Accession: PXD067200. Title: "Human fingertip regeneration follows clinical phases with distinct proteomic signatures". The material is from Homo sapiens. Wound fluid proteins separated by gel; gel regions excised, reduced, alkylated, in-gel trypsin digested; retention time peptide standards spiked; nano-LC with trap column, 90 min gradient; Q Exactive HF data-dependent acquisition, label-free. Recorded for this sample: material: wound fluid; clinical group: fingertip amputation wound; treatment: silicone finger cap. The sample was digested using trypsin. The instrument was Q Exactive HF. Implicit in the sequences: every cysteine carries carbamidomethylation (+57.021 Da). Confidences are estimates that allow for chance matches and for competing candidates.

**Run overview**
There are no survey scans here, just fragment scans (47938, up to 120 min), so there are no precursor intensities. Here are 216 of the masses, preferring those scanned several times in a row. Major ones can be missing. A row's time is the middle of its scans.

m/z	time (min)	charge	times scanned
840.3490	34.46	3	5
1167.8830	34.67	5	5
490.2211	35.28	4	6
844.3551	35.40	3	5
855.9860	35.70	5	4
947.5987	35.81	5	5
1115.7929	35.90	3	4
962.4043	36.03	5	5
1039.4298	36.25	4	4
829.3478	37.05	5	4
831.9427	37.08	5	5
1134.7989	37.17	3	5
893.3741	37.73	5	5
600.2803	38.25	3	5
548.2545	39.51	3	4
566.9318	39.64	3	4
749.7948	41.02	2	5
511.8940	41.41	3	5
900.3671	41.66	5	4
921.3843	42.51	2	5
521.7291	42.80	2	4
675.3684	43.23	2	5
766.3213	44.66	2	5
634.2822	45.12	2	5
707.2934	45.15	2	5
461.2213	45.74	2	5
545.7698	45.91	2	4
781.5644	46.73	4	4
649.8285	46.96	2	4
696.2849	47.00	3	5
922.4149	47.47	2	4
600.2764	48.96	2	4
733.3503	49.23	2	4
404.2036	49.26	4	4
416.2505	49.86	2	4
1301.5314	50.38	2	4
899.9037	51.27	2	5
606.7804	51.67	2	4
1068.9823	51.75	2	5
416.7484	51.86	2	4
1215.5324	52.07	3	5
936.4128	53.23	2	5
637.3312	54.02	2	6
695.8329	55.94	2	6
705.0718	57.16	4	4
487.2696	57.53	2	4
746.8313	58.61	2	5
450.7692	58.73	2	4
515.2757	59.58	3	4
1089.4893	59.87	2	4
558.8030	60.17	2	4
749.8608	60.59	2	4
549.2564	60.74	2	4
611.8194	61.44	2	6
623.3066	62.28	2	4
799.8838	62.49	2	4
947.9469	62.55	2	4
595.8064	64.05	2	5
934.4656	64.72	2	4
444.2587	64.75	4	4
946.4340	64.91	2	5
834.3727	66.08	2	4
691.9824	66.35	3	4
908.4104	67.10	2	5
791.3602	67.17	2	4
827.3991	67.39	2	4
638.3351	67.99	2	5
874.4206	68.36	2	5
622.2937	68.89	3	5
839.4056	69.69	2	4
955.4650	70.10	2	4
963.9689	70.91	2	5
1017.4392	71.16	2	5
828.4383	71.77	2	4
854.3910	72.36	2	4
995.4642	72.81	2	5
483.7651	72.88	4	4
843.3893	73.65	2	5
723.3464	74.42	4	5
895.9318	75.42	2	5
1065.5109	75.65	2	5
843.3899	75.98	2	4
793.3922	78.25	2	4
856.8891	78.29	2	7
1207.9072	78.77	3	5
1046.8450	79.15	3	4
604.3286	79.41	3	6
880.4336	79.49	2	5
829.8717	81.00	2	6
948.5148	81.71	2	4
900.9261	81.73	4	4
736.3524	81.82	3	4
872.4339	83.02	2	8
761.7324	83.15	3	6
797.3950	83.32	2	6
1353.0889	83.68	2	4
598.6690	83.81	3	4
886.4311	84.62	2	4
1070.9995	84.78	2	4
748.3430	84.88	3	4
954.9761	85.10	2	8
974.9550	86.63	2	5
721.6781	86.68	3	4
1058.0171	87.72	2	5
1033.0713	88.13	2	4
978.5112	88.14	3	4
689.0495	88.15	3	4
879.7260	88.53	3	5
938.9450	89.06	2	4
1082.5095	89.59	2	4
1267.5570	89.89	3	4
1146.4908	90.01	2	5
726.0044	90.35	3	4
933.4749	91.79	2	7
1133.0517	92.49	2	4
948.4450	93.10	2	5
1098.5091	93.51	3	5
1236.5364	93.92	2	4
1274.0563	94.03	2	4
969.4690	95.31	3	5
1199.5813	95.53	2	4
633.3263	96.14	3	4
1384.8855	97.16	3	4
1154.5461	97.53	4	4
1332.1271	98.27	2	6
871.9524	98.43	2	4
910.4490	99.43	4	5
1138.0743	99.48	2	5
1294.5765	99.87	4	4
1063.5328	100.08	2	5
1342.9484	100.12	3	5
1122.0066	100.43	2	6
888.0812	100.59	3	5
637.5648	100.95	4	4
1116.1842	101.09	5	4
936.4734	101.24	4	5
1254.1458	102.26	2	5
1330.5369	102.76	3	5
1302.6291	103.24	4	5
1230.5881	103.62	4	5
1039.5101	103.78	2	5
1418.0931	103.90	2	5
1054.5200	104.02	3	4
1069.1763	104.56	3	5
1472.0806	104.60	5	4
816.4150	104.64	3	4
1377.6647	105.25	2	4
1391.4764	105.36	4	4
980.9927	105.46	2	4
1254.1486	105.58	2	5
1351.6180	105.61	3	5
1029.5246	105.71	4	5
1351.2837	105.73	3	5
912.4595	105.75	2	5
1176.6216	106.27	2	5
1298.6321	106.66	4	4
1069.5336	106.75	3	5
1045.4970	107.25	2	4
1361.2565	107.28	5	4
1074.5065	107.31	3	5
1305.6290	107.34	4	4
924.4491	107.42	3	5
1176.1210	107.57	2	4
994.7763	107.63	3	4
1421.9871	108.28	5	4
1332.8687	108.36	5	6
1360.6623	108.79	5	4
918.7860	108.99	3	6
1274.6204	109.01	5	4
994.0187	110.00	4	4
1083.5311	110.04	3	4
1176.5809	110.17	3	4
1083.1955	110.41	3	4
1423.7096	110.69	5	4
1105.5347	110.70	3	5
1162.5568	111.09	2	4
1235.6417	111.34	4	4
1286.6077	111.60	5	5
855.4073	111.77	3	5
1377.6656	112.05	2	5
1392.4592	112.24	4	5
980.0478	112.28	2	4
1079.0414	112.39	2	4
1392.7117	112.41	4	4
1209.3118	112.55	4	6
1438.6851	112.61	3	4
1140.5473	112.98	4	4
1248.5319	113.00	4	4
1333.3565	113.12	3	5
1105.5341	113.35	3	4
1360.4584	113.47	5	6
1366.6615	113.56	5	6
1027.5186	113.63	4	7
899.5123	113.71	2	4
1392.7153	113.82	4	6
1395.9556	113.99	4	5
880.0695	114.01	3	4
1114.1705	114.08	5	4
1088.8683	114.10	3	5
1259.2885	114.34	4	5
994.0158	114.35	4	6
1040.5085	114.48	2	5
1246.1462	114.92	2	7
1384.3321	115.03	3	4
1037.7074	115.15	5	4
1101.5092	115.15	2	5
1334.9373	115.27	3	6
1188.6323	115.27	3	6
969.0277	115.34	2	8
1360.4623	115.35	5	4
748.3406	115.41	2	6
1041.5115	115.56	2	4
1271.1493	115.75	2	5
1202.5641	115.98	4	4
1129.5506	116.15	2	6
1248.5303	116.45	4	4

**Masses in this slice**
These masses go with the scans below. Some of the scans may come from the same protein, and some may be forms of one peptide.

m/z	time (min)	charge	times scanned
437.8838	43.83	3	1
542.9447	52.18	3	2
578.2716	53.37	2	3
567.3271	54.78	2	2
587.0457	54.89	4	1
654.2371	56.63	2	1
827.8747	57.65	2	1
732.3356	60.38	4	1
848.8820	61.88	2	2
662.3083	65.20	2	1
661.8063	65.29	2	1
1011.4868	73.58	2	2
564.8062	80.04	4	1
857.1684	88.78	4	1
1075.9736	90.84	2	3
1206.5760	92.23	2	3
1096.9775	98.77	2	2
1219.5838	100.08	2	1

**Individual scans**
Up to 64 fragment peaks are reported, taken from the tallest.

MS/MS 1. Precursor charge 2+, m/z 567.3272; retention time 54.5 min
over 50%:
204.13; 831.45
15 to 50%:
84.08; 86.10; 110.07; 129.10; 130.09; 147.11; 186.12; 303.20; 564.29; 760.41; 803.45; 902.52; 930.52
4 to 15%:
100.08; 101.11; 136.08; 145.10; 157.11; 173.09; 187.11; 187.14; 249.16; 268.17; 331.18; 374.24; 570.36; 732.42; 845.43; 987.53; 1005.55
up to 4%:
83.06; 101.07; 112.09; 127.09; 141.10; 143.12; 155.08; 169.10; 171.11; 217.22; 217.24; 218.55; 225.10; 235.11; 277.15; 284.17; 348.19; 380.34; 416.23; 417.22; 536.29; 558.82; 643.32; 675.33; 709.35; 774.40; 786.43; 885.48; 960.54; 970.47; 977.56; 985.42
Possible identities:
1. RPYFPVAVGK 0.99
Ion assignments: 84.08: imm K-NH3; 101.11: imm K; 112.09: imm R-NH3; 129.10: y1-H2O+; 130.09: y1-NH3+; 136.08: imm Y; 143.12: int(VA-CO); 147.11: y1+; 171.11: int(VA); 186.12: y2-H2O+; 187.11: y2-NH3+; 204.13: y2+; 268.17: int(PVA); 303.20: y3+; 331.18: b5++; 374.24: y4+; 416.23: b7++; 417.22: b3+; 536.29: a4+; 558.82: precursor-NH3++; 564.29: b4+; 570.36: y6+; 732.42: a6+; 760.41: b6+; 803.45: a7+; 831.45: b7+; 902.52: a8+; 930.52: b8+; 987.53: b9+

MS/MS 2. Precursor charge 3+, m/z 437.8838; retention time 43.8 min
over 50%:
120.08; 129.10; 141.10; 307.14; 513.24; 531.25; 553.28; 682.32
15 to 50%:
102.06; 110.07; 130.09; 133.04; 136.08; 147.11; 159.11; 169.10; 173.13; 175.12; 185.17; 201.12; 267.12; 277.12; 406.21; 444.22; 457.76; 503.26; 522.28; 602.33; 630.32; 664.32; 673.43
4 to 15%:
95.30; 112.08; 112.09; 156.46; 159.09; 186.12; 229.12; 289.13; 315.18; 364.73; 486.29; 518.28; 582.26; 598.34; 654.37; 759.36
Possible identities:
1. RTGESVEFVCK 0.99
Ion assignments: 102.06: imm E; 112.09: imm R-NH3; 120.08: imm F; 129.10: y1-H2O+; 130.09: y1-NH3+; 133.04: imm C(cam); 147.11: y1+; 201.12: int(VE-CO); 229.12: int(VE); 277.12: int(EF); 289.13: y2-H2O+; 307.14: y2+; 406.21: y3+; 444.22: b4+; 503.26: b9++; 513.24: b5-H2O+; 531.25: b5+; 553.28: y4+; 602.33: a6+; 630.32: b6+; 664.32: y5-H2O+; 682.32: y5+; 759.36: b7+

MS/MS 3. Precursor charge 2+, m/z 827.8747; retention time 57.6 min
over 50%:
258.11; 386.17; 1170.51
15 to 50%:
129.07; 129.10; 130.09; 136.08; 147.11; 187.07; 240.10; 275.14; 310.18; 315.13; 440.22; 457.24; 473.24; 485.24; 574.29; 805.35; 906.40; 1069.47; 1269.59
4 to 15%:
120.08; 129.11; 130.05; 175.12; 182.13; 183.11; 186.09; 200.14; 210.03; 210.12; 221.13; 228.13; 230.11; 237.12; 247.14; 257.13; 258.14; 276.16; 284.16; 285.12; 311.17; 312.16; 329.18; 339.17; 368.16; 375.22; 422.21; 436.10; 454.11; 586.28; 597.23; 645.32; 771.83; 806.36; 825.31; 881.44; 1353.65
Possible identities:
1. AGEQVTYTCATYYK 0.99
Ion assignments: 129.07: b2+; 129.10: y1-H2O+; 130.09: y1-NH3+; 136.08: imm Y; 147.11: y1+; 187.07: int(GE); 200.14: int(QV-CO); 228.13: int(QV); 230.11: a3+; 240.10: b3-H2O+; 258.11: b3+; 310.18: y2+; 311.17: int(QVT-H2O); 315.13: int(GEQ); 329.18: int(QVT); 368.16: b4-H2O+; 386.17: b4+; 457.24: a5+; 473.24: y3+; 485.24: b5+; 574.29: y4+; 586.28: b6+; 645.32: y5+; 805.35: y6+; 906.40: y7+; 1069.47: y8+; 1170.51: y9+; 1269.59: y10+

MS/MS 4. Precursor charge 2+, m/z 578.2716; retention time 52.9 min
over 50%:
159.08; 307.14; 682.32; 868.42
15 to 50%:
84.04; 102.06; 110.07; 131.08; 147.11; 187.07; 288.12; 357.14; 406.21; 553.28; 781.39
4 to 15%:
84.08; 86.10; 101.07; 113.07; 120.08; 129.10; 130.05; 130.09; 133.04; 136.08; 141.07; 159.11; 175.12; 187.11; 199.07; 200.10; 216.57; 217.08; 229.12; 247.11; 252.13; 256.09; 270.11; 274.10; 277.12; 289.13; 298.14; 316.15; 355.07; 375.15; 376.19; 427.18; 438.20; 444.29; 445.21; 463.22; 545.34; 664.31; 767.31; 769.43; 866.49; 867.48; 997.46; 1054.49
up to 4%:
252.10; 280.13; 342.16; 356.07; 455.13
Compared with scan 2, the neutral mass is about 156.10 Da lighter. Recurring here: that scan's y1+, y2+, y3+, y4+ and y5+. Shifted by that mass: scan 2's b4+ to 288.12 (b3+ here), b5+ to 375.15 (b4+ here).
Possible identities:
1. TGESVEFVCK 0.99
Ion assignments: 84.04: imm E-H2O; 84.08: imm K-NH3; 102.06: imm E; 120.08: imm F; 129.10: y1-H2O+; 130.09: y1-NH3+; 131.08: a2+; 133.04: imm C(cam); 141.07: b2-H2O+; 147.11: y1+; 159.08: b2+; 159.11: int(SV-CO); 187.07: int(GE); 187.11: int(SV); 199.07: int(ES-H2O); 217.08: int(ES); 229.12: int(VE); 256.09: int(GES-H2O); 270.11: b3-H2O+; 274.10: int(GES); 277.12: int(EF); 288.12: b3+; 289.13: y2-H2O+; 298.14: int(ESV-H2O); 307.14: y2+; 316.15: int(ESV); 357.14: b4-H2O+; 375.15: b4+; 376.19: int(VEF); 406.21: y3+; 463.22: int(SVEF); 553.28: y4+; 664.31: y5-H2O+; 682.32: y5+; 781.39: y6+; 868.42: y7+; 997.46: y8+; 1054.49: y9+

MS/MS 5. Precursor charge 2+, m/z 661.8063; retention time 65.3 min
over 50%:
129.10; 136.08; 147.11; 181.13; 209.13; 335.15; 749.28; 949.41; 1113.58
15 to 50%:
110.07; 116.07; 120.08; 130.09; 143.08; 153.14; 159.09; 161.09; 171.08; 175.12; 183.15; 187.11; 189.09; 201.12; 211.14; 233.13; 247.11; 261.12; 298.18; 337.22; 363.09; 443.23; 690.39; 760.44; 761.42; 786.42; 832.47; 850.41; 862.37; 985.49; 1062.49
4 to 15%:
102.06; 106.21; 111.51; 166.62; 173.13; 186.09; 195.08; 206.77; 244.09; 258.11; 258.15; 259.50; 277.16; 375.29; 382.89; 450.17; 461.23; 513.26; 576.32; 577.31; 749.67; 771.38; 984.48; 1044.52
Possible identities:
1. YPLSLSPDDCR 0.99
Ion assignments: 136.08: imm Y; 175.12: y1+; 233.13: a2+; 261.12: b2+; 298.18: int(PLS); 335.15: y2+; 443.23: b4-H2O+; 450.17: y3+; 461.23: b4+; 749.28: y6+; 862.37: y7+; 949.41: y8+; 1062.49: y9+

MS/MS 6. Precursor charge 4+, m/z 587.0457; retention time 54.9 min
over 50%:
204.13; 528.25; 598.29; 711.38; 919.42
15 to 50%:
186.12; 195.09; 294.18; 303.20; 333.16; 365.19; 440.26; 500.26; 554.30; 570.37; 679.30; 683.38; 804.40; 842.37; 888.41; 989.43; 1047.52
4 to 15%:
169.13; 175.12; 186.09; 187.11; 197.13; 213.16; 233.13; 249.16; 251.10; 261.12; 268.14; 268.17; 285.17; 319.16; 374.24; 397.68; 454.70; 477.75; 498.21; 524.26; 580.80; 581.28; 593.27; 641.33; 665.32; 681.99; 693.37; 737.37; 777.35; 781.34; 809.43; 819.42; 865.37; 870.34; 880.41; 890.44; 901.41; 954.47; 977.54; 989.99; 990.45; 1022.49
Relative to scan 1, this peptide measures about 1211.51 Da heavier. The peaks in common include that scan's y2+, y3+ and y4+.
Possible identities:
1. HGGLYHENM[Oxidation]R[Deamidated]RPYFPVAVGK 0.55
2. HGGLYHENM[Oxidation]RR[Deamidated]PYFPVAVGK 0.20
3. HGGLYHEN[Deamidated]M[Oxidation]RRPYFPVAVGK 0.15
These differ only in where the modification sits.
Ion assignments for the leading candidate: 186.12: y2-H2O+; 187.11: y2-NH3+; 195.09: b2+; 204.13: y2+; 268.17: int(PVA); 303.20: y3+; 333.16: b6++; 365.19: b4+; 374.24: y4+; 397.68: b7++; 454.70: b8++; 500.26: a5+; 528.25: b5+; 665.32: b6+; 888.41: b14++; 977.54: y9+; 1047.52: y17++

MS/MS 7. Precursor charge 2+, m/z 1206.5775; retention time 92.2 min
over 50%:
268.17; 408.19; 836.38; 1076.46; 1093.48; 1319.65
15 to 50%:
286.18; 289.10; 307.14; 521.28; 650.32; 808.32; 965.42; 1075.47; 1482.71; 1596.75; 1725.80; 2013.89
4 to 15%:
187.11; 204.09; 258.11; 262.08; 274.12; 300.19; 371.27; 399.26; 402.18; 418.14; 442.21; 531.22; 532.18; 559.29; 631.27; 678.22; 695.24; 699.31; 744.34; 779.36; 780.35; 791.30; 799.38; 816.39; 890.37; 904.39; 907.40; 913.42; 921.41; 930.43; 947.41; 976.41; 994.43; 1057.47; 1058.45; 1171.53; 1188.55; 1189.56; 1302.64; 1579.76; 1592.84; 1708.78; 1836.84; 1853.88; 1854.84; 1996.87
Possible identities:
1. VSVLCQENYLIQEGEEITCK 0.99
Ion assignments: 187.11: b2+; 258.11: int(QE); 262.08: int(TC); 268.17: b3-H2O+; 274.12: int(LC); 286.18: b3+; 289.10: int(CQ); 300.19: int(SVL); 307.14: y2+; 371.27: a4+; 399.26: b4+; 402.18: int(LCQ); 408.19: y3+; 418.14: int(CQE); 521.28: y4+; 531.22: int(LCQE); 532.18: int(CQEN); 559.29: b5+; 650.32: y5+; 779.36: y6+; 816.39: b7+; 836.38: y7+; 930.43: b8+; 947.41: y8-H2O+; 965.42: y8+; 1189.56: b10-NH3+; 1302.64: b11-NH3+; 1482.71: y12+; 1596.75: y13+; 1708.78: y14-NH3+; 1725.80: y14+; 1836.84: y15-NH3+; 1996.87: y16-NH3+; 2013.89: y16+

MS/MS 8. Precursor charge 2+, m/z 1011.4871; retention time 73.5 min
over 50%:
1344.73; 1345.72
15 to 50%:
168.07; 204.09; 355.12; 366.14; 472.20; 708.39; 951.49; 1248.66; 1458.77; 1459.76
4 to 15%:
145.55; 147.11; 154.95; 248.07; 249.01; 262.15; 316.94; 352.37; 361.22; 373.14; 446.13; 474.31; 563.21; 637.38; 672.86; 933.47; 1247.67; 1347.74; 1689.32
Possible identities:
1. DTSCVNPPTVQN[Deamidated]AYIVSR 0.75
2. DTSCVN[Deamidated]PPTVQNAYIVSR 0.15
3. DTSCVNPPTVQ[Deamidated]NAYIVSR 0.05
These differ only in where the modification sits.
Ion assignments for the leading candidate: 248.07: int(SC); 262.15: y2+; 361.22: y3+; 446.13: b4-H2O+; 474.31: y4+; 563.21: b5+; 637.38: y5+; 708.39: y6+; 933.47: y8-H2O+; 951.49: y8+; 1248.66: y11+; 1345.72: y12+; 1459.76: y13+

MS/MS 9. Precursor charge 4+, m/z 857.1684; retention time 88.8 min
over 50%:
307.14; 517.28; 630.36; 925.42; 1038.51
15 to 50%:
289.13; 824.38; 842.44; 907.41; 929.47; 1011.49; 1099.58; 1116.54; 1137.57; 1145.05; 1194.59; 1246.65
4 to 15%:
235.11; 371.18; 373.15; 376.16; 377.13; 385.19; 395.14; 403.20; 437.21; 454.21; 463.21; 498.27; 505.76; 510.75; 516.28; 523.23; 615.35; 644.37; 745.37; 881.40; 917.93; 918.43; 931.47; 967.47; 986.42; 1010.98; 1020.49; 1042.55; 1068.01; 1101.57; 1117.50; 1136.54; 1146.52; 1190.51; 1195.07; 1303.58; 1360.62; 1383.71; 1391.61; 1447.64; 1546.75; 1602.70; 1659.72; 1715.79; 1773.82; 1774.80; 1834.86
Possible identities:
1. FSCKPGFTIVGPNSVQCYHFGLSPDLPICK 0.99
Ion assignments: 235.11: b2+; 289.13: y2-H2O+; 307.14: y2+; 371.18: int(PIC); 376.16: int(SCK); 377.13: b3-H2O+; 395.14: b3+; 403.20: y3-NH3+; 454.21: b8-H2O++; 463.21: b8++; 510.75: b9-H2O++; 516.28: int(PGFTI); 517.28: y4+; 523.23: b4+; 615.35: int(PGFTIV); 630.36: y5+; 824.38: b7+; 842.44: y7+; 907.41: b8-H2O+; 917.93: y15++; 918.43: y15++ isotope; 925.42: b8+; 929.47: y8+; 967.47: y16++; 1010.98: y17++; 1020.49: b9-H2O+; 1038.51: b9+; 1068.01: y18++; 1099.58: y10+; 1116.54: y19++; 1137.57: b10+; 1145.05: y20++; 1194.59: b11+; 1246.65: y11+; 1383.71: y12+; 1834.86: y15+

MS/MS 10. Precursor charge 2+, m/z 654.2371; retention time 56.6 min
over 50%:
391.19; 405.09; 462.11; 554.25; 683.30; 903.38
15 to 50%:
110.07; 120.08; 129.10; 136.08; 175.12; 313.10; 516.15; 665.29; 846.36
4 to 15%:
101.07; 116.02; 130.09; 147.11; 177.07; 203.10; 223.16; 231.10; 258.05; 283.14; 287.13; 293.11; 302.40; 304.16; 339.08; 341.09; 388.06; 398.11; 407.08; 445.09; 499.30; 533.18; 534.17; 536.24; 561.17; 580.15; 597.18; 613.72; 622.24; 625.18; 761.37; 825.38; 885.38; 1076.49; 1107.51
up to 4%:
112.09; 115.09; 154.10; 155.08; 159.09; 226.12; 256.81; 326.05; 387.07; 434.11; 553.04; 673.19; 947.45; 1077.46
Possible identities:
1. CN[Ammonia-loss]M[Oxidation]GYEYSER 0.90
Ion assignments: 112.09: imm R-NH3; 136.08: imm Y; 175.12: y1+; 258.05: b2+; 287.13: y2-NH3+; 293.11: int(YE); 304.16: y2+; 341.09: b3-CH4SO+; 387.07: b3-H2O+; 388.06: b3-NH3+; 391.19: y3+; 398.11: b4-CH4SO+; 405.09: b3+; 434.11: a4+; 445.09: b4-NH3+; 462.11: b4+; 536.24: y4-H2O+; 554.25: y4+; 561.17: b5-CH4SO+; 597.18: a5+; 622.24: precursor-CH4SO++; 625.18: b5+; 665.29: y5-H2O+; 683.30: y5+; 846.36: y6+; 885.38: y7-H2O+; 903.38: y7+

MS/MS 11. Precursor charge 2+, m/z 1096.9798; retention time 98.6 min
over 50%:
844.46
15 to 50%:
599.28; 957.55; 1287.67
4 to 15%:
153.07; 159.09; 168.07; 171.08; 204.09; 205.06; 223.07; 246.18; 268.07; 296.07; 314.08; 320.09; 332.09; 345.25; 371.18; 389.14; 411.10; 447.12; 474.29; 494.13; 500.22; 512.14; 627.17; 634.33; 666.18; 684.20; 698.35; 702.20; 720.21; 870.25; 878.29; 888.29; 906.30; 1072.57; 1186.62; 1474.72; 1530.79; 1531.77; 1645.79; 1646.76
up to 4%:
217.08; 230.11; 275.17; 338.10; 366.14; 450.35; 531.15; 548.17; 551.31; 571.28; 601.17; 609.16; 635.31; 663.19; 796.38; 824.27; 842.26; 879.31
Possible identities:
1. [Acetyl]-ECDTDGWTNDIPICEVVK 0.90
Ion assignments: 159.09: imm W; 217.08: int(DT); 246.18: y2+; 314.08: b2-H2O+; 332.09: b2+; 345.25: y3+; 371.18: int(PIC); 447.12: b3+; 474.29: y4+; 500.22: int(PICE); 548.17: b4+; 599.28: int(PICEV); 634.33: y5+; 663.19: b5+; 698.35: int(PICEVV); 702.20: b6-H2O+; 720.21: b6+; 844.46: y7+; 888.29: b7-H2O+; 906.30: b7+; 957.55: y8+; 1072.57: y9+; 1186.62: y10+; 1287.67: y11+; 1530.79: y13+; 1645.79: y14+

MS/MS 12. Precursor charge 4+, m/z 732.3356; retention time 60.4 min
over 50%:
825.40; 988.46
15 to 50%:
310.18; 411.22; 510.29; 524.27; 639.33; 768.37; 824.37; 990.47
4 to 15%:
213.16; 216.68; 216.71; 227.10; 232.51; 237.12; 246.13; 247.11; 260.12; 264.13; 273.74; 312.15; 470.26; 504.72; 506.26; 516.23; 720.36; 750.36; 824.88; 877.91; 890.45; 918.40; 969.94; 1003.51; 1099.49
Possible identities:
1. SPPEISHGVVAHM[Oxidation]SDSYQYGEEVTYK 0.90
Ion assignments: 227.10: int(PE); 264.13: b3-H2O+; 310.18: y2+; 411.22: y3+; 506.26: b5-H2O+; 510.29: y4+; 524.27: b5+; 639.33: y5+; 750.36: y6-H2O+; 768.37: y6+; 824.37: b16++; 825.40: y7+; 969.94: b18++; 988.46: y8+; 1003.51: b10+; 1099.49: y9-NH3+

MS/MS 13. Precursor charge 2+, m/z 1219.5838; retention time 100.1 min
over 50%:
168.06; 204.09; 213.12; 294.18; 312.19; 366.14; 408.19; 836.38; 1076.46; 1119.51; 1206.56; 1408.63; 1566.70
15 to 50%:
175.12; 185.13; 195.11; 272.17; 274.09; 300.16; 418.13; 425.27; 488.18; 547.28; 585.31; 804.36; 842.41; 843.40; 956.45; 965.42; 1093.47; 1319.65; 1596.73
Relative to scan 7, this peptide measures about 26.01 Da heavier. The peaks in common include scan 7's y3+, y7+, y8+ and y13+. Shifted by that mass: scan 7's b2+ to 213.12, b3+ to 312.19, b4+ to 425.27, b7+ to 842.41, b8+ to 956.45.
Possible identities:
1. [Delta:H(2)C(2)]-VSVLCQENYLIQEGEEITCK 0.90
Ion assignments: 185.13: a2+; 195.11: b2-H2O+; 213.12: b2+; 294.18: b3-H2O+; 312.19: b3+; 408.19: y3+; 425.27: b4+; 836.38: y7+; 842.41: b7+; 956.45: b8+; 965.42: y8+; 1076.46: y9-NH3+; 1093.47: y9+; 1119.51: b9+; 1206.56: y10+; 1319.65: y11+; 1596.73: y13+

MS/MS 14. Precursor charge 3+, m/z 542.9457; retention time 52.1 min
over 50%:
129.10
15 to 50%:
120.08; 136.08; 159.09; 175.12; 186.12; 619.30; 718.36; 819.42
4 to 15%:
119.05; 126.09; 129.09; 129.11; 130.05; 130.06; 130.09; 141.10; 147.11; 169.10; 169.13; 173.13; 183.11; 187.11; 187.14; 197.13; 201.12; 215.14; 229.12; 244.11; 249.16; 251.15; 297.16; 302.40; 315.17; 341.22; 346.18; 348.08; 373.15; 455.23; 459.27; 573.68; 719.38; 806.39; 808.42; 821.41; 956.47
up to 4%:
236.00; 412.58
Possible identities:
1. GKEGWIHTVCINGR 0.99
Ion assignments: 129.11: imm R; 159.09: imm W; 169.10: b2-NH3+; 175.12: y1+; 186.12: b2+; 297.16: b3-H2O+; 315.17: b3+; 346.18: y3+; 373.15: int(EGW); 455.23: b8++; 459.27: y4+; 619.30: y5+; 718.36: y6+; 808.42: b7+; 819.42: y7+; 956.47: y8+

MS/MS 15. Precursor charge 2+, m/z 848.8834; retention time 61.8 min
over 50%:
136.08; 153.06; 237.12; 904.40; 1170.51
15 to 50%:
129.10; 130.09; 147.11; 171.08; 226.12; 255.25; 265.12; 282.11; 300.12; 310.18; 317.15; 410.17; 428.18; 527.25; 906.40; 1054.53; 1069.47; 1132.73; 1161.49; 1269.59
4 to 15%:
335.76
Relative to scan 3, the neutral mass is about 42.02 Da heavier. Recurring here: scan 3's y1+, y2+, y7+, y8+, y9+ and y10+. Shifted by that mass: that scan's b3+ to 300.12, b4+ to 428.18, b5+ to 527.25.
Possible identities:
1. [Acetyl]-AGEQVTYTCATYYK 0.80
Ion assignments: 129.10: y1-H2O+; 130.09: y1-NH3+; 136.08: imm Y; 147.11: y1+; 153.06: b2-H2O+; 171.08: b2+; 237.12: int(TY-CO); 265.12: int(TY); 282.11: b3-H2O+; 300.12: b3+; 310.18: y2+; 410.17: b4-H2O+; 428.18: b4+; 527.25: b5+; 906.40: y7+; 1069.47: y8+; 1170.51: y9+; 1269.59: y10+

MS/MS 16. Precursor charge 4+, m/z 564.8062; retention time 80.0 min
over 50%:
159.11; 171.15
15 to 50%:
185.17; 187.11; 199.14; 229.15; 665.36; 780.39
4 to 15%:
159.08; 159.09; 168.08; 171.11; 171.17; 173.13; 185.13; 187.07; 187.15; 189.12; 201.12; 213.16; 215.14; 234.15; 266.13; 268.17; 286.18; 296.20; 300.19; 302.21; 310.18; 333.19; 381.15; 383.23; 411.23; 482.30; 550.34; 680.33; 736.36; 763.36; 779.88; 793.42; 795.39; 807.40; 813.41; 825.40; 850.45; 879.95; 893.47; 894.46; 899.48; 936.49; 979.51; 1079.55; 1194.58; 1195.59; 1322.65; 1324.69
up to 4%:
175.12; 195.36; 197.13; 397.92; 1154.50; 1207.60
Possible identities:
1. VVSVLTVVHQDWLNGK[Acetyl]EYK 0.75
Ion assignments: 159.09: imm W; 171.15: a2+; 199.14: b2+; 268.17: b3-H2O+; 286.18: b3+; 300.19: int(SVL); 310.18: y2+; 381.15: int(HQD); 763.36: y6-NH3+; 779.88: y12++; 780.39: y6+; 879.95: y14++; 893.47: y7+; 936.49: y15++; 1079.55: y8+; 1194.58: y9+; 1195.59: y9+ isotope; 1322.65: y10+

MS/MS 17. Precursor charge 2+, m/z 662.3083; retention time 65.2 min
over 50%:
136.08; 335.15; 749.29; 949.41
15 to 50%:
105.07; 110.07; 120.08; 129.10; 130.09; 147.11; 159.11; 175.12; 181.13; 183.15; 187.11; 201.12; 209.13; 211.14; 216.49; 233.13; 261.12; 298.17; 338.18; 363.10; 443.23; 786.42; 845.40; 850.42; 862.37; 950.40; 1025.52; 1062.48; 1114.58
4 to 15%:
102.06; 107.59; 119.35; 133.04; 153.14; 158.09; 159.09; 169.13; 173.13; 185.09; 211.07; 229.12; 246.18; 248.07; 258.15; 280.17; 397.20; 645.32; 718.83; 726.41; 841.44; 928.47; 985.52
Possible identities:
1. YPLSLSPDDCR picked at isotope +1 0.99
Ion assignments: 133.04: imm C(cam); 136.08: imm Y; 158.09: y1-NH3+; 175.12: y1+; 233.13: a2+; 261.12: b2+; 335.15: y2+; 443.23: b4-H2O+; 749.29: y6+; 862.37: y7+; 949.41: y8+; 1062.48: y9+

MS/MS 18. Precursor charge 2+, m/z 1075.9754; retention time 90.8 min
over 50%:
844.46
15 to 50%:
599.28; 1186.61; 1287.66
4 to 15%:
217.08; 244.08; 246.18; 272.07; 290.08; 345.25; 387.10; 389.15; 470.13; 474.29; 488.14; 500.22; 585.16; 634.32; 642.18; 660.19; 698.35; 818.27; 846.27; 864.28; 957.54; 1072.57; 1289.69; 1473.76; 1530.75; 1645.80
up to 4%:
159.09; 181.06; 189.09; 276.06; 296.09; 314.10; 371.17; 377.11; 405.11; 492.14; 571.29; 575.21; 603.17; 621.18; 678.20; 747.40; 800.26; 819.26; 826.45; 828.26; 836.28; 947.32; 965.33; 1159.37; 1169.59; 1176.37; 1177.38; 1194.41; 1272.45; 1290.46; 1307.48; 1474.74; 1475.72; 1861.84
Compared with scan 11, the neutral mass is about 42.01 Da lighter. Shared peaks include that scan's y5+, y7+, y8+, y9+, y10+, y11+, y13+ and y14+. Moved by the same mass: that scan's b2+ to 290.08, b3+ to 405.11, b5+ to 621.18, b6+ to 678.20, b7+ to 864.28.
Possible identities:
1. ECDTDGWTNDIPICEVVK 0.99
Ion assignments: 159.09: imm W; 189.09: int(DT-CO); 217.08: int(DT); 246.18: y2+; 272.07: b2-H2O+; 276.06: int(CD); 290.08: b2+; 345.25: y3+; 371.17: int(PIC); 377.11: a3+; 387.10: b3-H2O+; 389.15: int(CEV); 405.11: b3+; 474.29: y4+; 488.14: b4-H2O+; 492.14: int(CDTD); 500.22: int(PICE); 599.28: int(PICEV); 603.17: b5-H2O+; 621.18: b5+; 634.32: y5+; 660.19: b6-H2O+; 678.20: b6+; 698.35: int(PICEVV); 747.40: y6+; 826.45: y7-H2O+; 844.46: y7+; 846.27: b7-H2O+; 864.28: b7+; 947.32: b8-H2O+; 957.54: y8+; 965.33: b8+; 1072.57: y9+; 1169.59: y10-NH3+; 1177.38: b10-NH3+; 1186.61: y10+; 1194.41: b10+; 1287.66: y11+; 1290.46: b11-NH3+; 1307.48: b11+; 1530.75: y13+; 1645.80: y14+; 1861.84: y16+

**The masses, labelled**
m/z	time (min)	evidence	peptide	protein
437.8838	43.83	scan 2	RTGESVEFVCK	CFH
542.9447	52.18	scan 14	GKEGWIHTVCINGR	CFH
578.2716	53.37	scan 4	TGESVEFVCK	CFH
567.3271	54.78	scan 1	RPYFPVAVGK	CFH (or a close relative)
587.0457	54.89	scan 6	HGGLYHENM[Oxidation]R[Deamidated]RPYFPVAVGK (site uncertain)	CFH
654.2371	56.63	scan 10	CN[Ammonia-loss]M[Oxidation]GYEYSER	CFH
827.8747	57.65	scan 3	AGEQVTYTCATYYK	CFH
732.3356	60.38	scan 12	SPPEISHGVVAHM[Oxidation]SDSYQYGEEVTYK	CFH
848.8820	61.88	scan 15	[Acetyl]-AGEQVTYTCATYYK (uncertain)	CFH, if the peptide is right
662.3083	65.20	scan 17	YPLSLSPDDCR picked at isotope +1	MMP11
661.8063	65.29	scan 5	YPLSLSPDDCR	MMP11
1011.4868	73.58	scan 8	DTSCVNPPTVQN[Deamidated]AYIVSR (site uncertain)	CFH
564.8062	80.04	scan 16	VVSVLTVVHQDWLNGK[Acetyl]EYK (uncertain)	IGHG2, if the peptide is right
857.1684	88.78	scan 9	FSCKPGFTIVGPNSVQCYHFGLSPDLPICK	CFH
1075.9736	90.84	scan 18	ECDTDGWTNDIPICEVVK	CFH
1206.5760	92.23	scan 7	VSVLCQENYLIQEGEEITCK	CFH
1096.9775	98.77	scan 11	[Acetyl]-ECDTDGWTNDIPICEVVK	CFH
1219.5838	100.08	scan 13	[Delta:H(2)C(2)]-VSVLCQENYLIQEGEEITCK	CFH

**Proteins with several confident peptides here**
- Scans 1, 2, 3, 4, 6, 7, 8, 9, 10, 11, 12, 13, 14 and 18: 12 peptides of Complement factor H (CFH, P08603). These scans cover residues 128-145, 237-246, 332-351, 595-624, 783-796, 835-854, 933-958, 1010-1023, 1045-1062 and 1192-1202 of its 1231 residues. 1 of the peptides could also come from a close relative. Scan 15 may belong here too.